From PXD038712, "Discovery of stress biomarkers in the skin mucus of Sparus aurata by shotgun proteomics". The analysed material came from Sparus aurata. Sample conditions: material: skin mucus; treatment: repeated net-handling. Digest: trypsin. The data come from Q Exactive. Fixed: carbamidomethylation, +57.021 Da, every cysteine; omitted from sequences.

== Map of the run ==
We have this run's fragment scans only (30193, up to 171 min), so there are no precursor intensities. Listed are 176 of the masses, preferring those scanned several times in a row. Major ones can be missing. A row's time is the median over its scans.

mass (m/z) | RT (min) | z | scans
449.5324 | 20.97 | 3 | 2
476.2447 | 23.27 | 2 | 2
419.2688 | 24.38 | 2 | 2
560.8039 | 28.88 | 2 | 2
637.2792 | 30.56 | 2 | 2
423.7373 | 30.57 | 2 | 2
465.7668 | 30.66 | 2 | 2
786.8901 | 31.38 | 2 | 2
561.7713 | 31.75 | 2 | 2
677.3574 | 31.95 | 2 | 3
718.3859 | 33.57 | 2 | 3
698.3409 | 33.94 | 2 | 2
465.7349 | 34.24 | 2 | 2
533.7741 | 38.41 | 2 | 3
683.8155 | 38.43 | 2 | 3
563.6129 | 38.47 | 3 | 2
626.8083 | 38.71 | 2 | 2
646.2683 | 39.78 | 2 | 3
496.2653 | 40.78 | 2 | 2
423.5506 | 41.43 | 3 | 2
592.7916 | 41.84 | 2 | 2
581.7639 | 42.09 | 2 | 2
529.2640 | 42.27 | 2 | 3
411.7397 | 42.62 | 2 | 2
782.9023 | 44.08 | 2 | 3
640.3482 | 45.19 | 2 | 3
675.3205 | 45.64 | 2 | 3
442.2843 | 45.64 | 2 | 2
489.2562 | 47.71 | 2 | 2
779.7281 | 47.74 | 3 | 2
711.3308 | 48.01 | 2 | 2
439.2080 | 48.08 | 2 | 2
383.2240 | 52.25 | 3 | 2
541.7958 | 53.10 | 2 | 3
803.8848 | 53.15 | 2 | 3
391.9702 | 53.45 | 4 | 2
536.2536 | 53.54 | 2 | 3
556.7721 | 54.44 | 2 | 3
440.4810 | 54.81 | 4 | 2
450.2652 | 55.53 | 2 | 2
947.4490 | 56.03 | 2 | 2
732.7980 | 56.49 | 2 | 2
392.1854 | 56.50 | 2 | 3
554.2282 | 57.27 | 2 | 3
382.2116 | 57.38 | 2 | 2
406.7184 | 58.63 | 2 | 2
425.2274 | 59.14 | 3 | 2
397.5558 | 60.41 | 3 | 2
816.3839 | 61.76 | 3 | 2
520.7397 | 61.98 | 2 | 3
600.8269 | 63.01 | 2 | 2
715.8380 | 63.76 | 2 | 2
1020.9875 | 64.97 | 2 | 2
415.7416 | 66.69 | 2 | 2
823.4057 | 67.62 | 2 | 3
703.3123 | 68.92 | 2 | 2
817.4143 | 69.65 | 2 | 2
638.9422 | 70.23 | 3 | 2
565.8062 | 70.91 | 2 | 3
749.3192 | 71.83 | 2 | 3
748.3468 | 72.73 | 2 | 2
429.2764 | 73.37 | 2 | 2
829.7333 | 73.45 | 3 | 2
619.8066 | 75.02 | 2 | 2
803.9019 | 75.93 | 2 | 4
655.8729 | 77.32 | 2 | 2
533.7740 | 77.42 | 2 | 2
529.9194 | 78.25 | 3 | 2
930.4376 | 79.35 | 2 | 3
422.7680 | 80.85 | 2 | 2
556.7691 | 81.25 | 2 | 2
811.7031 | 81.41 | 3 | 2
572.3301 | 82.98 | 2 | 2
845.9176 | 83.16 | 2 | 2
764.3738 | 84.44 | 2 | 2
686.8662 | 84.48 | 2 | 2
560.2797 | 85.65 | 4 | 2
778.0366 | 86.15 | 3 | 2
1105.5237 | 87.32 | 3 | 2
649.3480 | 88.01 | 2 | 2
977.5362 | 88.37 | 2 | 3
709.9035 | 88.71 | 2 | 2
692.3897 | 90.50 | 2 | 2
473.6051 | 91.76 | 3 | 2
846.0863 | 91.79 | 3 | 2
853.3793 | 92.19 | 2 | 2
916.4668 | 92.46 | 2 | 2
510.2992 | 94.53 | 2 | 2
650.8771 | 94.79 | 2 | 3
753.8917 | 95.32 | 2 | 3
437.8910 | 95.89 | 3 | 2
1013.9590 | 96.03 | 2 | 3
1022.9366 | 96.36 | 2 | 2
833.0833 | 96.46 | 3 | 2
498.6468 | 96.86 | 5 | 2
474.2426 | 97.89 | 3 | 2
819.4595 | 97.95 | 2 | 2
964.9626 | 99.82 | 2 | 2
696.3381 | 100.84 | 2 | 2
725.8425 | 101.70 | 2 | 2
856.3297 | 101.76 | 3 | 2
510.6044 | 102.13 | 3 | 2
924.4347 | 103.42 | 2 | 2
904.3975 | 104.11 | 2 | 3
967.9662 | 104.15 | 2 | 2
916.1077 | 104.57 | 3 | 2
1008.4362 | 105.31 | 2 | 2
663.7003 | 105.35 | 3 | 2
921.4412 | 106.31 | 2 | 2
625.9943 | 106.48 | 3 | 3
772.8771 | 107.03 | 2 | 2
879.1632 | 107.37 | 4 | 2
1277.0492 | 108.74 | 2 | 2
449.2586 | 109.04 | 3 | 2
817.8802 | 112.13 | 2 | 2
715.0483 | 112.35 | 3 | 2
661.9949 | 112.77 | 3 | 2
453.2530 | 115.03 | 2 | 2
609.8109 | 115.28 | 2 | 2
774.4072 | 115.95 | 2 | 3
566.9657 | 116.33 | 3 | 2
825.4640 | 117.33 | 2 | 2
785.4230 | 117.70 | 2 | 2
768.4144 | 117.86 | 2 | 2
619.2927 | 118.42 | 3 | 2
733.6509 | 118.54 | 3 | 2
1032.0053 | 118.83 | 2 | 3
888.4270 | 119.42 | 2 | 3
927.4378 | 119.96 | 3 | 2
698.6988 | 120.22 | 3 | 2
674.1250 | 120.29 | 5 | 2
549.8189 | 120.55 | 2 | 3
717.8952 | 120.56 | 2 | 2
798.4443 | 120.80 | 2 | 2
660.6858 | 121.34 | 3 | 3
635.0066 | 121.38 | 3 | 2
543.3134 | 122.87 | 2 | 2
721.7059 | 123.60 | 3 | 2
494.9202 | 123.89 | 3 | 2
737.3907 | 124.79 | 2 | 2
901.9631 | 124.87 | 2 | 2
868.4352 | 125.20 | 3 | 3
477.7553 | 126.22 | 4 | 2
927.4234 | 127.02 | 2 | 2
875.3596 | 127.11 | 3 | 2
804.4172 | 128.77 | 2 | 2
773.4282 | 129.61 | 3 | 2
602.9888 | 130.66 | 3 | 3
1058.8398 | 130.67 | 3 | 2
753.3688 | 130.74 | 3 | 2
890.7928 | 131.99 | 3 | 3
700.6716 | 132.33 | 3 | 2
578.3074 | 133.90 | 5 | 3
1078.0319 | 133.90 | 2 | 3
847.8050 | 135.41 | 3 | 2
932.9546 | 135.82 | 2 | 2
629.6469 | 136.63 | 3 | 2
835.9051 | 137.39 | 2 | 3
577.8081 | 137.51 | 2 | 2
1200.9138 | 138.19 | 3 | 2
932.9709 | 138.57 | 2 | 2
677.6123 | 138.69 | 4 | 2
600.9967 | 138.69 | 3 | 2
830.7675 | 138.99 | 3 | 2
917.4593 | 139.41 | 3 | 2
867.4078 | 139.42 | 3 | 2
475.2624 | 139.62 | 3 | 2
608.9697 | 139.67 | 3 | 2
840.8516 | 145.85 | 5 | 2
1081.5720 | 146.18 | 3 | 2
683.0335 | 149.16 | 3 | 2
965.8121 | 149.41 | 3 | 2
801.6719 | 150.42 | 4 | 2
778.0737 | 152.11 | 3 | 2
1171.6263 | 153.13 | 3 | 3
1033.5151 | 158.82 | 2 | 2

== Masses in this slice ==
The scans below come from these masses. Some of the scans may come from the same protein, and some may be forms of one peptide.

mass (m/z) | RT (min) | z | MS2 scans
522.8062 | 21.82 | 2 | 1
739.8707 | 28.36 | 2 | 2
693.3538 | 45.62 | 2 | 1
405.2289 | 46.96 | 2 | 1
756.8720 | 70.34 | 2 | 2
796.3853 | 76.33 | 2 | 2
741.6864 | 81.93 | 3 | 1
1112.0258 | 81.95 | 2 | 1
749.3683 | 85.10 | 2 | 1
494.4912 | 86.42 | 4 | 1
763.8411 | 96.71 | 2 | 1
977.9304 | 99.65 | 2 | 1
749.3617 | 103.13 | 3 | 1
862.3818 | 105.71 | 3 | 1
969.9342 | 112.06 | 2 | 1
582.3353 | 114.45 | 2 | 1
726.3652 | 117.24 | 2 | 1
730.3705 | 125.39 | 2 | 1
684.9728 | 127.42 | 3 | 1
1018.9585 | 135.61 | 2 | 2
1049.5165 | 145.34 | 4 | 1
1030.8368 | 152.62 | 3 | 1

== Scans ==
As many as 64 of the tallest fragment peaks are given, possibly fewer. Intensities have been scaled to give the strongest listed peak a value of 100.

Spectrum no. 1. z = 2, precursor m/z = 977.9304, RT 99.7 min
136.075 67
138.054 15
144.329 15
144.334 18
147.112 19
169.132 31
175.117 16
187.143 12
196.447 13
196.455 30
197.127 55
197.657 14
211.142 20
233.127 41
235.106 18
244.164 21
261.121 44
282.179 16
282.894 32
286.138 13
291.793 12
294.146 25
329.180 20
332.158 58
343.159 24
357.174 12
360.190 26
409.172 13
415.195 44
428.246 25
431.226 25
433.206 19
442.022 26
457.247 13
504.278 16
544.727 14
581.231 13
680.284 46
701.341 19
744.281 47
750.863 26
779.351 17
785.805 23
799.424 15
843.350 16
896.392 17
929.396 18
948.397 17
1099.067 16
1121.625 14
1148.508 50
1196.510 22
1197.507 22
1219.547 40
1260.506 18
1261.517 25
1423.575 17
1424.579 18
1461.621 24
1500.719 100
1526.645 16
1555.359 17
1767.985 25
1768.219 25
Labelled peaks: 147.112 [y(1) +K]; 294.146 [y(2) +M(+15.99)]; 409.172 [y(3) +D]; 744.281 [y(6) +GYD]; 843.350 [y(7) +V]; 1260.506 [y(11)]; 1423.575 [y(12) +Y]; 197.127 [b(2) +VP]; 360.190 [b(3) +Y]; 431.226 [b(4) +A]; 680.284 [y(6)-CH4SO]; 779.351 [y(7)-CH4SO]; 1196.510 [y(11)-CH4SO]; 169.132 [a(2)]; 332.158 [internal PYA]; 433.206 [internal PYAT]; 136.075 [imm(Y)]; 1197.507 [y(11)-CH4SO M+1]; 1261.517 [y(11) M+1]; 1424.579 [y(12) M+1]
Candidate sequences:
- VPYATYGSSWVGYDDM(+15.99)K	99%
Likely interfering peptide: VADGLPLAASIQEDEQSGR [z=2] - 175.117 [y(1)]; 286.138 [b(3)]; 343.159 [b(4)]; 948.397 [y(8)]; 1148.508 [y(10)]; 1219.547 [y(11)]; 1500.719 [y(14)]

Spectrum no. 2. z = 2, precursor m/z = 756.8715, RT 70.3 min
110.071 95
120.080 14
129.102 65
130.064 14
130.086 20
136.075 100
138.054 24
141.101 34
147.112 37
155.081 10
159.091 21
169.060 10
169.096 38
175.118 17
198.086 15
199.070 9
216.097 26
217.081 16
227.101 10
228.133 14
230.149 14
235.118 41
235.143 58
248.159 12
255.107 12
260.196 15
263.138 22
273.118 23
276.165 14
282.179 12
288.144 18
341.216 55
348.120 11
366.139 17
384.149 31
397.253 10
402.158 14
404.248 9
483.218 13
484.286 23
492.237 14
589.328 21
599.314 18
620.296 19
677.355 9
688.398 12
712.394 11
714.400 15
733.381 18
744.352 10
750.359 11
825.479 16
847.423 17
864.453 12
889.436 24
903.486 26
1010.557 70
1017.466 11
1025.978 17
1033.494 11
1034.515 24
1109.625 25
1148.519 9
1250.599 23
Labelled peaks: 147.112 [y(1) +K]; 260.196 [y(2) +L]; 589.328 [y(5) +TNN]; 688.398 [y(6) +V]; 903.486 [y(8) +SQ]; 1250.599 [y(11) +SEM]; 263.138 [b(2) +VY]; 129.102 [y(1)-H2O]; 130.086 [y(1)-NH3]; 235.143 [a(2)]; 348.120 [internal SEM]; 136.075 [imm(Y)]
Candidate sequences:
- VYSEMSQVTNNLK	99%
Likely interfering peptide: HPALTKPENEDWNLQSETR [z=3] - 175.118 [y(1)]; 235.118 [b(2)]; 276.165 [y(2)]; 492.237 [y(4)]; 620.296 [y(5)]; 733.381 [y(6)]; 847.423 [y(7)]; 1033.494 [y(8)]

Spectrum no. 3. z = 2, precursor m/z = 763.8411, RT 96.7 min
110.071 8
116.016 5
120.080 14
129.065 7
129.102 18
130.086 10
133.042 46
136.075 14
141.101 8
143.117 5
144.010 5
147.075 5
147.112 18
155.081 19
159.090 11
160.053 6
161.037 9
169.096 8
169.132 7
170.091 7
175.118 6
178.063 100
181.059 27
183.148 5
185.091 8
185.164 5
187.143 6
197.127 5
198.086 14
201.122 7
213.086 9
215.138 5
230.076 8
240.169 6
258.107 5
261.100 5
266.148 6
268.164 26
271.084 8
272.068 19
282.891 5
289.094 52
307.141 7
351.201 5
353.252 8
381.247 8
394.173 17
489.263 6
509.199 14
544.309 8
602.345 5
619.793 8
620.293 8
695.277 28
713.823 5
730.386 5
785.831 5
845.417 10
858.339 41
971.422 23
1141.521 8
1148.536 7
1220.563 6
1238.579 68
Labelled peaks: 147.112 [y(1) +K]; 307.141 [y(2) +C]; 394.173 [y(3) +S]; 509.199 [y(4) +D]; 695.277 [y(5) +W]; 858.339 [y(6) +Y]; 971.422 [y(7) +I]; 1141.521 [y(9) +GL]; 1238.579 [y(10) +P]; 619.793 [y(10) 2+]; 289.094 [b(2) +CQ]; 129.102 [y(1)-H2O]; 130.086 [y(1)-NH3]; 1220.563 [y(10)-H2O]; 271.084 [b(2)-H2O]; 272.068 [b(2)-NH3]; 133.042 [a(1)]; 261.100 [a(2)]; 155.081 [internal PG]; 268.164 [internal PGL]; 381.247 [internal PGLI]; 544.309 [internal PGLIY]; 730.386 [internal PGLIYW]; 136.075 [imm(Y)]; 159.090 [imm(W)]; 620.293 [y(10) 2+ M+1]
Candidate sequences:
- CQPGLIYWDSCK	99%

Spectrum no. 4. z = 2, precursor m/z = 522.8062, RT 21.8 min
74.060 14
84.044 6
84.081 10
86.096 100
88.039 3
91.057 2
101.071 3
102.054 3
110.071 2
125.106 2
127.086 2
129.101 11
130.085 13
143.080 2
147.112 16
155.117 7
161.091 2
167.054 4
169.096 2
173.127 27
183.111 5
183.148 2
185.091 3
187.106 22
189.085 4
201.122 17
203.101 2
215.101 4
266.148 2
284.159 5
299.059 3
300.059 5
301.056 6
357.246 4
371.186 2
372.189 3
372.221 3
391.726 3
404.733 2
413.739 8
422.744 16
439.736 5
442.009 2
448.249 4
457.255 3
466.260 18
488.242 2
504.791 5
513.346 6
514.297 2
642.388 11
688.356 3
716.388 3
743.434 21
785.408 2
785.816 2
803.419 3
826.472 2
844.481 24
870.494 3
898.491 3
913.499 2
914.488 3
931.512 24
Labelled peaks: 147.112 [y(1) +K]; 357.246 [y(3) +PI]; 513.346 [y(4) +R]; 642.388 [y(5) +E]; 743.434 [y(6) +T]; 372.221 [y(6) 2+]; 844.481 [y(7) +T]; 422.744 [y(7) 2+]; 931.512 [y(8) +S]; 466.260 [y(8) 2+]; 201.122 [b(2) +LS]; 688.356 [b(6)]; 785.408 [b(7) +P]; 898.491 [b(8) +I]; 129.101 [y(1)-H2O]; 130.085 [y(1)-NH3]; 826.472 [y(7)-H2O]; 413.739 [y(7)-H2O 2+]; 913.499 [y(8)-H2O]; 914.488 [y(8)-NH3]; 457.255 [y(8)-H2O 2+]; 183.111 [b(2)-H2O]; 284.159 [b(3)-H2O]; 173.127 [a(2)]; 870.494 [a(8)]; 161.091 [internal ST-CO]; 185.091 [internal TT-H2O]; 189.085 [internal ST]; 203.101 [internal TT]; 488.242 [internal TTER]; 74.060 [imm(T)]; 84.044 [imm(E-H2O)]; 84.081 [imm(K-NH3)]; 86.096 [imm(L/I)]; 102.054 [imm(E)]
Candidate sequences:
- LSTTERPIK	99%

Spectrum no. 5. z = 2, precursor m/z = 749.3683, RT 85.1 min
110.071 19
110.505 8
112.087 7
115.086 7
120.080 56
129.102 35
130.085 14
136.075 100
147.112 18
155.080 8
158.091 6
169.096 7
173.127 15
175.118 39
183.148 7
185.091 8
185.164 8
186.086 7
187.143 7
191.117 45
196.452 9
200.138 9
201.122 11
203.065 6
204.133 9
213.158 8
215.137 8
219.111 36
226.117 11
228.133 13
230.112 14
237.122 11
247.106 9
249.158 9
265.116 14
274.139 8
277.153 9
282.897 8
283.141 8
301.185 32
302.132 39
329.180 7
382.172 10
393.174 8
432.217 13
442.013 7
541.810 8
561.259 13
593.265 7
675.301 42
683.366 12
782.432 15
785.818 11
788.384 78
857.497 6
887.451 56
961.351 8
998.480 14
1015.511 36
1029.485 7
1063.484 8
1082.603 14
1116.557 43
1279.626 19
Labelled peaks: 175.118 [y(1) +R]; 432.217 [y(3) +QE]; 561.259 [y(4) +E]; 675.301 [y(5) +N]; 788.384 [y(6) +L]; 887.451 [y(7) +V]; 1015.511 [y(8) +Q]; 1116.557 [y(9) +T]; 1279.626 [y(10) +Y]; 219.111 [b(2) +AF]; 382.172 [b(3) +Y]; 158.091 [y(1)-NH3]; 998.480 [y(8)-NH3]; 593.265 [b(5)-H2O]; 191.117 [a(2)]; 185.164 [internal VL-CO]; 200.138 [internal QV-CO]; 213.158 [internal VL]; 228.133 [internal QV]; 230.112 [internal TQ]; 237.122 [internal YT-CO]; 247.106 [internal YT-H2O]; 265.116 [internal YT]; 329.180 [internal TQV]; 393.174 [internal YTQ]; 112.087 [imm(R-NH3)]; 120.080 [imm(F)]; 136.075 [imm(Y)]
Candidate sequences:
- AFYTQVLNEQER	99%

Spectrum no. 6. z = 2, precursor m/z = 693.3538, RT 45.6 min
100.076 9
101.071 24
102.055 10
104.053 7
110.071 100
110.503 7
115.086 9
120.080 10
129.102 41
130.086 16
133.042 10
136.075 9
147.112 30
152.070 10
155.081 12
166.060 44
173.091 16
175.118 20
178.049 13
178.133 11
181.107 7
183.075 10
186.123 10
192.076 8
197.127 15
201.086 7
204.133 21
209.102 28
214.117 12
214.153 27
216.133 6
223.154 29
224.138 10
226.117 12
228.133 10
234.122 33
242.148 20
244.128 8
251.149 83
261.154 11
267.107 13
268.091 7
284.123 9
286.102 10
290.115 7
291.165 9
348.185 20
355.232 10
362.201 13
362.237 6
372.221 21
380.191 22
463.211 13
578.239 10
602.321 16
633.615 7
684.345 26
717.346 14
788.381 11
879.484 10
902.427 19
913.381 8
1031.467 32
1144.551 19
Labelled peaks: 175.118 [y(1) +R]; 602.321 [y(5)]; 717.346 [y(6) +D]; 788.381 [y(7) +A]; 902.427 [y(8) +N]; 1031.467 [y(9) +E]; 1144.551 [y(10) +I]; 242.148 [b(2) +QL]; 355.232 [b(3) +I]; 224.138 [b(2)-H2O]; 101.071 [a(1)]; 214.153 [a(2)]; 684.345 [precursor-H2O 2+]; 102.055 [imm(E)]
Candidate sequences:
- QLIENADAVQER	99%

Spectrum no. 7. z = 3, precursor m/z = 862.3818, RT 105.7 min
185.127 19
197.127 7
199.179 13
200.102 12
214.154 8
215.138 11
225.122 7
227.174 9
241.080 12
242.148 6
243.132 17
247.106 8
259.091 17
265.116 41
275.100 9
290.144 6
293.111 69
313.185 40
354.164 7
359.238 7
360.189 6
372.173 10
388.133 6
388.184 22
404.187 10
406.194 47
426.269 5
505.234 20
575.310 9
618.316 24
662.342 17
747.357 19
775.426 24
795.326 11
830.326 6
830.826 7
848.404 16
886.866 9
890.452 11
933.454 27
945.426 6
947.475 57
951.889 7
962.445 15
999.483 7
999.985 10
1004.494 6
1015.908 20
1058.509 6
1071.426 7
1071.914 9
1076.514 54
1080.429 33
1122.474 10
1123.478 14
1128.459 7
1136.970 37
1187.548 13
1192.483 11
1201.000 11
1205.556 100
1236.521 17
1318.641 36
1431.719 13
Labelled peaks: 290.144 [y(2) +DR]; 404.187 [y(3) +N]; 505.234 [y(4) +T]; 618.316 [y(5) +L]; 747.357 [y(6) +E]; 848.404 [y(7) +T]; 962.445 [y(8) +N]; 1122.474 [y(9) +C]; 830.326 [y(13) 2+]; 886.866 [y(14) 2+ +L]; 1015.908 [y(16) 2+ +EE]; 1080.429 [y(17) 2+ +E]; 1136.970 [y(18) 2+ +L]; 1201.000 [y(19) 2+ +Q]; 1236.521 [y(20) 2+ +A]; 185.127 [b(2) +IA]; 313.185 [b(3) +Q]; 426.269 [b(4) +L]; 945.426 [y(8)-NH3]; 1071.426 [y(17)-H2O 2+]; 1071.914 [y(17)-NH3 2+]; 1128.459 [y(18)-NH3 2+]; 1192.483 [y(19)-NH3 2+]; 354.164 [internal LEE-H2O]; 372.173 [internal LEE]; 388.133 [internal EEE]; 830.826 [y(13) 2+ M+1]; 1123.478 [y(9) M+1]
Candidate sequences:
- IAQLEEELEEEQCNTELTNDR, carrying a sodium ion in place of a proton (+21.982 Da) at an undetermined site	90%

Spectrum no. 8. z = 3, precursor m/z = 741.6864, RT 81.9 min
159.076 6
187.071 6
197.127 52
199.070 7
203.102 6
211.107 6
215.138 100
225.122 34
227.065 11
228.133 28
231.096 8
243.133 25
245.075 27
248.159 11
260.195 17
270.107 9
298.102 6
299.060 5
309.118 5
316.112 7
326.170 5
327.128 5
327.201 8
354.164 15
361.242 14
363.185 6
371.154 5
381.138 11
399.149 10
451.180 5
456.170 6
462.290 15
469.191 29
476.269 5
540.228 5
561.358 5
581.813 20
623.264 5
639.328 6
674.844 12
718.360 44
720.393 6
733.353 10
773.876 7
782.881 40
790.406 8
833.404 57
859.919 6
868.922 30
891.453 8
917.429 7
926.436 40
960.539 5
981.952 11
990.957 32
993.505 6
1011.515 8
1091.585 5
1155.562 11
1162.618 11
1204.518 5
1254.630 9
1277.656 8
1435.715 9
Labelled peaks: 260.195 [y(2) +LK]; 361.242 [y(3) +T]; 462.290 [y(4) +T]; 561.358 [y(5) +V]; 960.539 [y(8) +NRE]; 1091.585 [y(9) +M]; 1162.618 [y(10) +A]; 581.813 [y(10) 2+]; 1277.656 [y(11) +D]; 639.328 [y(11) 2+]; 674.844 [y(12) 2+ +A]; 1435.715 [y(13) +S]; 718.360 [y(13) 2+]; 782.881 [y(14) 2+ +E]; 833.404 [y(15) 2+ +T]; 868.922 [y(16) 2+ +A]; 926.436 [y(17) 2+ +D]; 990.957 [y(18) 2+ +E]; 243.133 [b(2) +EL]; 773.876 [y(14)-H2O 2+]; 859.919 [y(16)-H2O 2+]; 917.429 [y(17)-H2O 2+]; 981.952 [y(18)-H2O 2+]; 225.122 [b(2)-H2O]; 354.164 [b(3)-H2O]; 469.191 [b(4)-H2O]; 540.228 [b(5)-H2O]; 215.138 [a(2)]; 159.076 [internal SA]; 187.071 [internal DA]; 203.102 [internal TT]; 227.065 [internal ED-H2O]; 231.096 [internal TE]; 245.075 [internal ED]; 298.102 [internal EDA-H2O]; 316.112 [internal EDA]
Candidate sequences:
- ELEDATESADAMNREVTTLK	99%
Likely interfering peptide: VQVYTTGPGEFGVK [z=2] - 228.133 [b(2)]; 327.201 [b(3)]; 790.406 [y(8)]; 891.453 [y(9)]; 1155.562 [y(11)]; 1254.630 [y(12)]

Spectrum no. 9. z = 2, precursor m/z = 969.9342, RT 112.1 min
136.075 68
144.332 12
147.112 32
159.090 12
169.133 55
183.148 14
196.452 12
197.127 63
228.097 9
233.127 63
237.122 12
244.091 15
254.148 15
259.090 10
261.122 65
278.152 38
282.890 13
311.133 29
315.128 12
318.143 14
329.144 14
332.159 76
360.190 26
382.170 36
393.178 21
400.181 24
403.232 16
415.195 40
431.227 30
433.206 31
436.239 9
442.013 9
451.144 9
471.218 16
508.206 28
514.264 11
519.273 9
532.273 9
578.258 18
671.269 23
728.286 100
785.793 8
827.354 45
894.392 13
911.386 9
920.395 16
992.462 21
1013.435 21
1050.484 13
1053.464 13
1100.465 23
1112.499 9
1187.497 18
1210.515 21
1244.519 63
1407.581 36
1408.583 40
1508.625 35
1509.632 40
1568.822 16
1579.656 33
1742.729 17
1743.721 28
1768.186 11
Against scan 1, this peptide measures about 15.99 Da lighter. Shared peaks include that scan's b(2), b(3), b(4) and y(1). Shifted by that mass: that scan's y(2) to 278.152, y(3) to 393.178, y(6) to 728.286, y(7) to 827.354, y(11) to 1244.519.
Labelled peaks: 147.112 [y(1) +K]; 278.152 [y(2) +M]; 393.178 [y(3) +D]; 508.206 [y(4) +D]; 671.269 [y(5) +Y]; 728.286 [y(6) +G]; 827.354 [y(7) +V]; 1013.435 [y(8) +W]; 1100.465 [y(9) +S]; 1187.497 [y(10) +S]; 1244.519 [y(11) +G]; 1407.581 [y(12) +Y]; 1508.625 [y(13) +T]; 1579.656 [y(14) +A]; 1742.729 [y(15) +Y]; 920.395 [y(16) 2+ +P]; 197.127 [b(2) +VP]; 360.190 [b(3) +Y]; 431.227 [b(4) +A]; 532.273 [b(5) +T]; 1112.499 [b(10)]; 911.386 [y(16)-H2O 2+]; 514.264 [b(5)-H2O]; 169.133 [a(2)]; 403.232 [a(4)]; 233.127 [internal PY-CO]; 261.122 [internal PY]; 332.159 [internal PYA]; 433.206 [internal PYAT]; 451.144 [internal GYDD]; 136.075 [imm(Y)]; 159.090 [imm(W)]; 1408.583 [y(12) M+1]; 1509.632 [y(13) M+1]; 1743.721 [y(15) M+1]
Candidate sequences:
- VPYATYGSSWVGYDDMK	99%

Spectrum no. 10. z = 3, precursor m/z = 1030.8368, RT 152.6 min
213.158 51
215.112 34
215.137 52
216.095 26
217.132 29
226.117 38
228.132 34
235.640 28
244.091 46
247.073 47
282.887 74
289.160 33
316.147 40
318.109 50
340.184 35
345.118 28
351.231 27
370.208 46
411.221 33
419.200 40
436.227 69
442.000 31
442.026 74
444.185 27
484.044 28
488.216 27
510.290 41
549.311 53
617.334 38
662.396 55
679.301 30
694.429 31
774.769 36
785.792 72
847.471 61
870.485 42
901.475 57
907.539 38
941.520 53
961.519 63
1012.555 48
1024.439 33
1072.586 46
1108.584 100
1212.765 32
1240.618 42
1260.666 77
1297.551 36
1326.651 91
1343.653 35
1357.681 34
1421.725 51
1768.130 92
Labelled peaks: 289.160 [y(2) +NR]; 436.227 [y(3) +F]; 549.311 [y(4) +L]; 662.396 [y(5) +L]; 847.471 [y(7) +GQ]; 961.519 [y(8) +N]; 1108.584 [y(9) +F]; 1326.651 [y(11) +SM]; 419.200 [y(3)-NH3]; 345.118 [b(4)-H2O]; 444.185 [b(5)-H2O]; 340.184 [internal PLE]; 370.208 [internal AVQA]; 411.221 [internal PLEA]; 510.290 [internal PLEAV]
Candidate sequences:
- GM(+15.99)GTVTFDMPLEAVQAVSMFNGQLLFNR picked at isotope +1	85%
- another sequence or form	15%

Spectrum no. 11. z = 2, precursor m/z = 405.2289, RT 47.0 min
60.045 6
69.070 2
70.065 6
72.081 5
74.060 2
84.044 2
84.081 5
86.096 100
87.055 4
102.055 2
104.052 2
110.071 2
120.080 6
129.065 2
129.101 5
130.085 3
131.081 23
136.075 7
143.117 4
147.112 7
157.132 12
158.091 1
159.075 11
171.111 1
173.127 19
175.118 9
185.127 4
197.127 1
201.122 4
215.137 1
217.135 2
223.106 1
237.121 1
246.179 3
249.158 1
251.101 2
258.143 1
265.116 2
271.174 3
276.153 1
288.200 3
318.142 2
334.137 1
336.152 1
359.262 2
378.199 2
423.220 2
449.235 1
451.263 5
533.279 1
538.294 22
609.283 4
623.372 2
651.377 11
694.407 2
Labelled peaks: 175.118 [y(1) +R]; 288.200 [y(2) +L]; 451.263 [y(3) +Y]; 538.294 [y(4) +S]; 651.377 [y(5) +I]; 159.075 [b(2) +SA]; 158.091 [y(1)-NH3]; 271.174 [y(2)-NH3]; 60.045 [a(1)]; 131.081 [a(2)]; 173.127 [internal IS-CO]; 201.122 [internal IS]; 223.106 [internal SY-CO]; 251.101 [internal SY]; 86.096 [imm(L/I)]; 136.075 [imm(Y)]
Candidate sequences:
- SAISYLR	99%
Likely interfering peptide: LATYLVK [z=2] - 147.112 [y(1)]; 185.127 [b(2)]; 246.179 [y(2)]; 359.262 [y(3)]; 449.235 [b(4)]; 623.372 [y(5)]; 694.407 [y(6)]

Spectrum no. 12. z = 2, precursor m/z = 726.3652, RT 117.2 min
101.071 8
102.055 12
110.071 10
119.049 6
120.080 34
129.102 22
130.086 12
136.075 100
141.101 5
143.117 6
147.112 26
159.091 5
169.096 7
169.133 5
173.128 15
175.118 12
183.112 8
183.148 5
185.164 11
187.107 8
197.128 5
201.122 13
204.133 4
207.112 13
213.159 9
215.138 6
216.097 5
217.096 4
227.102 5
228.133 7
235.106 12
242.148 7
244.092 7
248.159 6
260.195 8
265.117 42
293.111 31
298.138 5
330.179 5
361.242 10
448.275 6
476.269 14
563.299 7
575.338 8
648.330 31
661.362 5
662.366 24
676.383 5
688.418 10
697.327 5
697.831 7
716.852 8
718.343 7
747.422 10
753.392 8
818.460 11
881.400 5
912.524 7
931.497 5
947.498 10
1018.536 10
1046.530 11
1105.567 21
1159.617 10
Labelled peaks: 147.112 [y(1) +K]; 248.159 [y(2) +T]; 361.242 [y(3) +L]; 476.269 [y(4) +D]; 575.338 [y(5) +V]; 688.418 [y(6) +L]; 931.497 [y(8) +NE]; 1046.530 [y(9) +D]; 1159.617 [y(10) +L]; 293.111 [b(2) +YE]; 129.102 [y(1)-H2O]; 130.086 [y(1)-NH3]; 265.117 [a(2)]; 102.055 [imm(E)]; 136.075 [imm(Y)]
Candidate sequences:
- YELDNELVDLTK	99%

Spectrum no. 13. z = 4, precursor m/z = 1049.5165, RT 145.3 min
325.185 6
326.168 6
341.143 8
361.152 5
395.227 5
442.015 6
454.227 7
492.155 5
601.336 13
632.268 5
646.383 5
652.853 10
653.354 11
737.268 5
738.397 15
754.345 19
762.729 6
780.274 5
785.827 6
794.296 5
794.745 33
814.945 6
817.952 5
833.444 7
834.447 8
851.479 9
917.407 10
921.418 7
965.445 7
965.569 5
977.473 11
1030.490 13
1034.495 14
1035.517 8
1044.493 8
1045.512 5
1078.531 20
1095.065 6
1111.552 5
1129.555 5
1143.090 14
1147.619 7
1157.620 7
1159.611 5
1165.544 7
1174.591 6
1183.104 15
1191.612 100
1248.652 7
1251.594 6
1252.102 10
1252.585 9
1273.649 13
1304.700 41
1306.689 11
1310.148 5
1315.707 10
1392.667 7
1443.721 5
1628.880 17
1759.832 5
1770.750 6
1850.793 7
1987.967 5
Labelled peaks: 601.336 [y(6)]; 738.397 [y(7) +H]; 851.479 [y(8) +I]; 1304.700 [y(12)]; 652.853 [y(12) 2+]; 1628.880 [y(15) +PNI]; 814.945 [y(15) 2+]; 1143.090 [y(21) 2+]; 1191.612 [y(22) 2+ +P]; 794.745 [y(22) 3+]; 492.155 [b(4)]; 834.447 [y(8)-NH3]; 1183.104 [y(22)-NH3 2+]; 325.185 [internal NIP]; 341.143 [internal PNE]; 395.227 [internal IPPS]; 454.227 [internal IPNE]; 653.354 [y(12) 2+ M+1]
Candidate sequences:
- MNMDRMGPGPNGPMVNIPPSLMNNPNIPNEIIHGLQAGR picked at isotope +1	40%
- MNMDRMGPGPN(+0.98)GPMVNIPPSLMNNPNIPNEIIHGLQAGR	10%
- another sequence or form	50%
The extra dalton could be deamidation or an isotope peak.

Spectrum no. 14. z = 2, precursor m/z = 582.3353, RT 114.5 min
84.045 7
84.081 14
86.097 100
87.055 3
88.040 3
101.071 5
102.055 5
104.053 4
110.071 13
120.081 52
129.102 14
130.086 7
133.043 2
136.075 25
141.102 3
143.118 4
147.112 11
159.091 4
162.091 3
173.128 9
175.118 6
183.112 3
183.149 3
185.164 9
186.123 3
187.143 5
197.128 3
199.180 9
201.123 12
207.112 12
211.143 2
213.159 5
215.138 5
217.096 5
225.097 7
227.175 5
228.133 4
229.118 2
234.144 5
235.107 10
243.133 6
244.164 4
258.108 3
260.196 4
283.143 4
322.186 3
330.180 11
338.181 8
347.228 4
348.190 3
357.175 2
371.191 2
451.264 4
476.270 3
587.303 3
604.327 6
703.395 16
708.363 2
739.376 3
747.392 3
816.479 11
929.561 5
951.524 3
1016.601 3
Labelled peaks: 147.112 [y(1) +K]; 234.144 [y(2) +S]; 347.228 [y(3) +L]; 476.270 [y(4) +E]; 604.327 [y(5) +Q]; 703.395 [y(6) +V]; 816.479 [y(7) +L]; 929.561 [y(8) +L]; 1016.601 [y(9) +S]; 235.107 [b(2) +FS]; 348.190 [b(3) +L]; 129.102 [y(1)-H2O]; 130.086 [y(1)-NH3]; 587.303 [y(5)-NH3]; 217.096 [b(2)-H2O]; 330.180 [b(3)-H2O]; 207.112 [a(2)]; 173.128 [internal SL-CO]; 183.112 [internal SL-H2O]; 185.164 [internal LV-CO]; 199.180 [internal LL-CO]; 201.123 [internal SL]; 213.159 [internal LV]; 215.138 [internal EL-CO]; 227.175 [internal LL]; 228.133 [internal VQ]; 243.133 [internal EL]; 258.108 [internal QE]; 357.175 [internal VQE]; 371.191 [internal QEL]; 84.045 [imm(E-H2O)]; 84.081 [imm(K-NH3)]; 86.097 [imm(L/I)]; 101.071 [imm(Q)]; 102.055 [imm(E)]; 120.081 [imm(F)]
Candidate sequences:
- FSLLVQELSK	99%

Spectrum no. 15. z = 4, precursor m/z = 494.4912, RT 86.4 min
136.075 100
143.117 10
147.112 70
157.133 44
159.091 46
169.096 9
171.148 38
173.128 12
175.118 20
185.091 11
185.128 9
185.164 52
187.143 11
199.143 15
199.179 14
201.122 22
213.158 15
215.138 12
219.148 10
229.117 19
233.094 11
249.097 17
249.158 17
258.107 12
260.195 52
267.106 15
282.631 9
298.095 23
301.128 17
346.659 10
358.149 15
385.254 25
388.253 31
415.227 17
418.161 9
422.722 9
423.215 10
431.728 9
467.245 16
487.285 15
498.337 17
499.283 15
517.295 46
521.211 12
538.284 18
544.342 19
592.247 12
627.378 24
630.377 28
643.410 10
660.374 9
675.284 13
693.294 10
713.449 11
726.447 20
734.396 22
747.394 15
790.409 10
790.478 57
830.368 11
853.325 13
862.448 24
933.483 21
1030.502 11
Labelled peaks: 147.112 [y(1) +K]; 415.227 [y(5)]; 734.396 [y(7) +YR]; 862.448 [y(8) +Q]; 431.728 [y(8) 2+]; 933.483 [y(9) +A]; 467.245 [y(9) 2+]; 213.158 [b(2) +LV]; 423.215 [y(8)-NH3 2+]; 185.164 [a(2)]; 136.075 [imm(Y)]; 159.091 [imm(W)]
Candidate sequences:
- LVCHMTNWAQYRPGGGK	90%
Likely interfering peptide: GYHYATCLEGALK [z=3] - 260.195 [y(2)]; 358.149 [b(3)]; 388.253 [y(4)]; 517.295 [y(5)]; 521.211 [b(4)]; 592.247 [b(5)]; 630.377 [y(6)]; 693.294 [b(6)]; 790.409 [y(7)]; 853.325 [b(7)]

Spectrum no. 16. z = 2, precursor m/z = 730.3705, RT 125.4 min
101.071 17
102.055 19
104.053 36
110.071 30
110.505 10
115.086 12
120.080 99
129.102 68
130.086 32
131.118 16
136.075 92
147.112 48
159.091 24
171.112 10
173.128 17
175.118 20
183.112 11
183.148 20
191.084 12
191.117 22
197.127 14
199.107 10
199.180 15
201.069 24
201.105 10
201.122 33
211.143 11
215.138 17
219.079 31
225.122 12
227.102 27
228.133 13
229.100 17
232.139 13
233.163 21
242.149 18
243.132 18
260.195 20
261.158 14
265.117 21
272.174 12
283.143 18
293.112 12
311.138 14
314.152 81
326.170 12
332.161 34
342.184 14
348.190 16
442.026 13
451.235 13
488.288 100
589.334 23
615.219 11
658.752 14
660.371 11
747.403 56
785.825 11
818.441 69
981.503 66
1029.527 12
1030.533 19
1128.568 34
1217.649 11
Labelled peaks: 147.112 [y(1) +K]; 260.195 [y(2) +L]; 488.288 [y(4) +PM]; 589.334 [y(5) +T]; 660.371 [y(6) +A]; 747.403 [y(7) +S]; 818.441 [y(8) +A]; 981.503 [y(9) +Y]; 1128.568 [y(10) +F]; 219.079 [b(2) +MS]; 332.161 [b(3) +L]; 129.102 [y(1)-H2O]; 130.086 [y(1)-NH3]; 201.069 [b(2)-H2O]; 314.152 [b(3)-H2O]; 191.084 [a(2)]; 171.112 [internal TP-CO]; 173.128 [internal SL-CO]; 183.112 [internal SL-H2O]; 199.107 [internal TP]; 201.105 [internal PM-CO]; 201.122 [internal SL]; 229.100 [internal PM]; 233.163 [internal LF-CO]; 261.158 [internal LF]; 283.143 [internal FY-CO]; 311.138 [internal FY]; 342.184 [internal PML]; 348.190 [internal SLF]; 104.053 [imm(M)]; 120.080 [imm(F)]; 136.075 [imm(Y)]
Candidate sequences:
- MSLFYASATPMLK	99%

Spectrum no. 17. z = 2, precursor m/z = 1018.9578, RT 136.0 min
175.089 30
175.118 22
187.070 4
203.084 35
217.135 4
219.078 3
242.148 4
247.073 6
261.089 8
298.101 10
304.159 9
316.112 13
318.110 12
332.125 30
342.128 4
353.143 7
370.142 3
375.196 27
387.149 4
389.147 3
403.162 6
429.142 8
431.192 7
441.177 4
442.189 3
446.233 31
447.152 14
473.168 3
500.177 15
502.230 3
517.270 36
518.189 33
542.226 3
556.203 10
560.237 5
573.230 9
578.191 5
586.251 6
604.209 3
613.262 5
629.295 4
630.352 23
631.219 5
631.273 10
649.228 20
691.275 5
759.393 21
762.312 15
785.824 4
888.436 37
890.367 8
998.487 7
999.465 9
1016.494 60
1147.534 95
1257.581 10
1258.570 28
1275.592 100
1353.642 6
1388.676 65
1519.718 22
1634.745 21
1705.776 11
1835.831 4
Labelled peaks: 175.118 [y(1) +R]; 304.159 [y(2) +E]; 375.196 [y(3) +A]; 446.233 [y(4) +A]; 517.270 [y(5) +A]; 630.352 [y(6) +L]; 759.393 [y(7) +E]; 888.436 [y(8) +E]; 1016.494 [y(9) +Q]; 1147.534 [y(10) +M]; 1275.592 [y(11) +Q]; 1388.676 [y(12) +L]; 1519.718 [y(13) +M]; 1634.745 [y(14) +D]; 1705.776 [y(15) +A]; 203.084 [b(2) +AM]; 332.125 [b(3) +E]; 403.162 [b(4) +A]; 518.189 [b(5) +D]; 649.228 [b(6) +M]; 762.312 [b(7) +L]; 890.367 [b(8) +Q]; 998.487 [y(9)-H2O]; 999.465 [y(9)-NH3]; 1257.581 [y(11)-H2O]; 1258.570 [y(11)-NH3]; 629.295 [y(11)-H2O 2+]; 500.177 [b(5)-H2O]; 631.219 [b(6)-H2O]; 175.089 [a(2)]; 187.070 [internal AD]; 219.078 [internal DM-CO]; 242.148 [internal LQ]; 247.073 [internal DM]; 261.089 [internal ME]; 298.101 [internal EAD-H2O]; 316.112 [internal EAD]; 318.110 [internal ADM]; 387.149 [internal QEE]; 389.147 [internal MQE]; 431.192 [internal ADML]; 447.152 [internal MEAD]
Candidate sequences:
- AMEADMLQMQEELAAAER	99%

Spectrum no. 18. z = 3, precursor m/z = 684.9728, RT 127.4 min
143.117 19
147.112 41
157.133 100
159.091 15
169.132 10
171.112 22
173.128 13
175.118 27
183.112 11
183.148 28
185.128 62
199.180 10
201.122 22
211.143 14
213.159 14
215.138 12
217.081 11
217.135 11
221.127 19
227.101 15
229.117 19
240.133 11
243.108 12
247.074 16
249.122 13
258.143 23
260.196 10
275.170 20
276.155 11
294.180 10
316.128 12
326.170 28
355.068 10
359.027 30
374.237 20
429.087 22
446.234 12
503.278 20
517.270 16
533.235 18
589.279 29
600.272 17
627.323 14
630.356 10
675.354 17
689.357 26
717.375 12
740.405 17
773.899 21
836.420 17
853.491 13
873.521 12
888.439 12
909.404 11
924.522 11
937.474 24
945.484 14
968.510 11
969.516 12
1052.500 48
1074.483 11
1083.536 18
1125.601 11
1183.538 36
Labelled peaks: 175.118 [y(1) +R]; 446.234 [y(4) +AAE]; 517.270 [y(5) +A]; 630.356 [y(6) +L]; 888.439 [y(8) +EE]
Candidate sequences:
- AMEADMLQM(+15.99)QEELAAAER	45%
- AMEADM(+15.99)LQMQEELAAAER	25%
- AM(+15.99)EADMLQMQEELAAAER	15%
Same sequence; the site is what is uncertain.

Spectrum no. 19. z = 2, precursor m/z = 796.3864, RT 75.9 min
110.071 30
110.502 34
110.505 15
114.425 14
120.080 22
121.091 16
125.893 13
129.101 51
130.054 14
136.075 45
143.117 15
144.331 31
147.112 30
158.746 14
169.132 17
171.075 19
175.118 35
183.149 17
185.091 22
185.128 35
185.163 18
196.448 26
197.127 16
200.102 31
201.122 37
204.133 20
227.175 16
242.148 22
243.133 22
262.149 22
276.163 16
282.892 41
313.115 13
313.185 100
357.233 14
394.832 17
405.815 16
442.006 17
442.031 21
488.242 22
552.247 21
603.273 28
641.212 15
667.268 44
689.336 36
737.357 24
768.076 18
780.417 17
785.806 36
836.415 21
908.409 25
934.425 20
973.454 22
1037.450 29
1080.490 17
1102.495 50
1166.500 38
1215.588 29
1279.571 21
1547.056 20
Labelled peaks: 175.118 [y(1) +R]; 276.163 [y(2) +T]; 552.247 [y(4) +M(+15.99)E]; 667.268 [y(5) +D]; 908.409 [y(7) +QL]; 1037.450 [y(8) +E]; 1166.500 [y(9) +E]; 1279.571 [y(10) +L]; 185.128 [b(2) +IA]; 313.185 [b(3) +Q]; 488.242 [y(4)-CH4SO]; 603.273 [y(5)-CH4SO]; 973.454 [y(8)-CH4SO]; 1102.495 [y(9)-CH4SO]
Candidate sequences:
- IAQLEEQLDM(+15.99)ETR	99%

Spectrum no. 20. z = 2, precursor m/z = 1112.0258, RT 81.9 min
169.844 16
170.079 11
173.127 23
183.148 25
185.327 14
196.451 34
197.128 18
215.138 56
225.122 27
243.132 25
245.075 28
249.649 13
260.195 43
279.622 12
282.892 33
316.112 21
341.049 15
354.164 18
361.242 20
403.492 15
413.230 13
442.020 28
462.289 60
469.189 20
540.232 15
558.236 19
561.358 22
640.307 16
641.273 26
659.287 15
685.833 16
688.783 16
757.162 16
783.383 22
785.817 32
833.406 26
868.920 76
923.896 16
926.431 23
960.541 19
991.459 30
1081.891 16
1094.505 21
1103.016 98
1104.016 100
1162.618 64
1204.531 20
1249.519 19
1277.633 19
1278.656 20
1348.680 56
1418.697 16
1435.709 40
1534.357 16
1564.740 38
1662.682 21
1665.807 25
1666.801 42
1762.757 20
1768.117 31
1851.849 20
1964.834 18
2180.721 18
The same neutral mass as scan 8, at another charge and at about the same time. Shared peaks include scan 8's y(5), y(8), y(10), y(11), y(13), y(15) 2+, y(16) 2+ and y(17) 2+.
Labelled peaks: 260.195 [y(2) +LK]; 361.242 [y(3) +T]; 462.289 [y(4) +T]; 561.358 [y(5) +V]; 960.541 [y(8) +NRE]; 1162.618 [y(10) +AM]; 1277.633 [y(11) +D]; 1348.680 [y(12) +A]; 1435.709 [y(13) +S]; 1564.740 [y(14) +E]; 1665.807 [y(15) +T]; 833.406 [y(15) 2+]; 868.920 [y(16) 2+ +A]; 1851.849 [y(17) +D]; 926.431 [y(17) 2+]; 243.132 [b(2) +EL]; 558.236 [b(5) +EDA]; 659.287 [b(6) +T]; 1662.682 [b(15)]; 1418.697 [y(13)-NH3]; 225.122 [b(2)-H2O]; 354.164 [b(3)-H2O]; 469.189 [b(4)-H2O]; 540.232 [b(5)-H2O]; 641.273 [b(6)-H2O]; 215.138 [a(2)]; 1103.016 [precursor-H2O 2+]; 245.075 [internal ED]; 316.112 [internal EDA]; 1666.801 [y(15) M+1]
Candidate sequences:
- ELEDATESADAMNREVTTLK	99%

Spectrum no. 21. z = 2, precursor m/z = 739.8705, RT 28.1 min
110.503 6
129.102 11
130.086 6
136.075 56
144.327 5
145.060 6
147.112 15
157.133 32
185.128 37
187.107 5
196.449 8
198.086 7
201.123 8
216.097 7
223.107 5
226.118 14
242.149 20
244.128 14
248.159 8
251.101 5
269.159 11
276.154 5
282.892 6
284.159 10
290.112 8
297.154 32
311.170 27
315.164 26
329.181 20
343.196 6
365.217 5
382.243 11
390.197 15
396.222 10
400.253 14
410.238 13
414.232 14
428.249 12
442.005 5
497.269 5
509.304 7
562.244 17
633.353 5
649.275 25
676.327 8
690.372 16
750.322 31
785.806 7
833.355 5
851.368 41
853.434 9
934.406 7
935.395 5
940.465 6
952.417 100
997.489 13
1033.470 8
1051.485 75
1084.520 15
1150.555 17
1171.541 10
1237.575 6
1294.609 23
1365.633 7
Labelled peaks: 147.112 [y(1) +K]; 276.154 [y(2) +E]; 390.197 [y(3) +N]; 562.244 [y(5) +GD]; 649.275 [y(6) +S]; 750.322 [y(7) +T]; 851.368 [y(8) +T]; 952.417 [y(9) +T]; 1051.485 [y(10) +V]; 1150.555 [y(11) +V]; 1237.575 [y(12) +S]; 1294.609 [y(13) +G]; 1365.633 [y(14) +A]; 185.128 [b(2) +IA]; 242.149 [b(3) +G]; 329.181 [b(4) +S]; 428.249 [b(5) +V]; 129.102 [y(1)-H2O]; 130.086 [y(1)-NH3]; 833.355 [y(8)-H2O]; 934.406 [y(9)-H2O]; 935.395 [y(9)-NH3]; 1033.470 [y(10)-H2O]; 311.170 [b(4)-H2O]; 410.238 [b(5)-H2O]; 509.304 [b(6)-H2O]; 157.133 [a(2)]; 400.253 [a(5)]; 145.060 [internal GS]; 187.107 [internal SV]; 198.086 [internal AGS-H2O]; 201.123 [internal VT]; 216.097 [internal AGS]; 226.118 [internal GSV-H2O]; 244.128 [internal GSV]; 315.164 [internal AGSV]; 343.196 [internal GSVV]
Candidate sequences:
- IAGSVVTTTSGDNEK	99%

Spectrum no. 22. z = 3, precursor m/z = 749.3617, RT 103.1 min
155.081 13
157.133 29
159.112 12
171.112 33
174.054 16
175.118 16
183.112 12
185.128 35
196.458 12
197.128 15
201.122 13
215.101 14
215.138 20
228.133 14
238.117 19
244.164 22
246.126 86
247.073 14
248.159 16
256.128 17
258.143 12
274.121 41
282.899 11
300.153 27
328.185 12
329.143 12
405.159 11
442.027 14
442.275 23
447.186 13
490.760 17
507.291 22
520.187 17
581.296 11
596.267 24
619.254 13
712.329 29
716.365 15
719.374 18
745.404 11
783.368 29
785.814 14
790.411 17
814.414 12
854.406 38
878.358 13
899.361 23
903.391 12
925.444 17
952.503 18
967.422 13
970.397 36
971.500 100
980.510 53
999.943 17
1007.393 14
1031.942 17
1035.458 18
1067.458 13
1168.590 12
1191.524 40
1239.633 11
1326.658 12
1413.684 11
Labelled peaks: 980.510 [y(8)]; 490.760 [y(8) 2+]; 1168.590 [y(10) +ST]; 1239.633 [y(11) +A]; 1326.658 [y(12) +S]; 1413.684 [y(13) +S]; 814.414 [y(15) 2+ +LT]; 274.121 [b(2) +CL]; 405.159 [b(3) +M]; 520.187 [b(4) +D]; 619.254 [b(5) +V]; 258.143 [y(2)-NH3]; 246.126 [a(2)]; 300.153 [internal TPT]; 328.185 [internal DVL]
Candidate sequences:
- CLMDVLTSSASTPTQHLEQK	90%

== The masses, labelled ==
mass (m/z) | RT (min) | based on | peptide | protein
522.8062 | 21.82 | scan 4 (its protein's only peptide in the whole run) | LSTTERPIK | Serine/threonine-protein phosphatase (A0A671XDF5) (rests on one peptide)
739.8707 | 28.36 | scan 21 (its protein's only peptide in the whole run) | IAGSVVTTTSGDNEK | Kallikrein-15-like (A0A671VXU5) (rests on one peptide)
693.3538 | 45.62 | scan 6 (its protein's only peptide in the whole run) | QLIENADAVQER | PLCL1 (rests on one peptide)
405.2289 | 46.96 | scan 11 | SAISYLR | chitinase (A0A671V8G3)
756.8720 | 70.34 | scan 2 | VYSEMSQVTNNLK | TTLL12
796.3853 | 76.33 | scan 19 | IAQLEEQLDM(+15.99)ETR | MYH9
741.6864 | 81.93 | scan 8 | ELEDATESADAMNREVTTLK | MYH9
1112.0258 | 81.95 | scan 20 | ELEDATESADAMNREVTTLK | MYH9
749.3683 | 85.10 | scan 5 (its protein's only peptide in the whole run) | AFYTQVLNEQER | CAT (rests on one peptide)
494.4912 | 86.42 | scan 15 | LVCHMTNWAQYRPGGGK | chitinase (A0A671V8G3)
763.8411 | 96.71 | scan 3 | CQPGLIYWDSCK | chitinase (A0A671V8G3)
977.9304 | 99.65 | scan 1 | VPYATYGSSWVGYDDM(+15.99)K | chitinase (A0A671V8G3)
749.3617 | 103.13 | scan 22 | CLMDVLTSSASTPTQHLEQK | Family with sequence similarity 49 member Ba (A0A671USI8)
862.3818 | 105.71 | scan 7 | IAQLEEELEEEQCNTELTNDR + a sodium ion in place of a proton (+21.982 Da) (site open) | MYH9
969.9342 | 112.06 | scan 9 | VPYATYGSSWVGYDDMK | chitinase (A0A671V8G3)
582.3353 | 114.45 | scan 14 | FSLLVQELSK | chitinase (A0A671V8G3)
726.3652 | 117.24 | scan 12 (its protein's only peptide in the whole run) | YELDNELVDLTK | Ceramide-1-phosphate transfer protein (A0A671TJ64) (rests on one peptide)
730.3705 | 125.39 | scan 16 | MSLFYASATPMLK | Family with sequence similarity 49 member Ba (A0A671USI8)
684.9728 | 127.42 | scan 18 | AMEADMLQM(+15.99)QEELAAAER (site uncertain) | MYH9
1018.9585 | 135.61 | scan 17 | AMEADMLQMQEELAAAER | MYH9
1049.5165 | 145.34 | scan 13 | MNMDRMGPGPNGPMVNIPPSLMNNPNIPNEIIHGLQAGR picked at isotope +1 (only a guess) | HNRNPM, if the peptide is right
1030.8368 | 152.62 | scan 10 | GM(+15.99)GTVTFDMPLEAVQAVSMFNGQLLFNR picked at isotope +1 | HNRNPM

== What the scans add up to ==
- Scans 1, 3, 9, 11, 14 and 15: 5 peptides of chitinase (LOC115583589, A0A671V8G3). These scans cover residues 22-38, 121-127, 154-163, 321-337 and 437-448 of its 453 residues.
- Scans 7, 8, 17, 18, 19 and 20: 4 peptides of Myosin-9 (MYH9, A0A671YF98). These scans cover residues 1681-1698, 1735-1755, 1820-1832 and 1903-1922 of its 1961 residues.
- Scans 16 and 22: 2 peptides of Family with sequence similarity 49 member Ba (LOC115572486, A0A671USI8). These scans cover residues 127-146 and 208-220 of its 347 residues.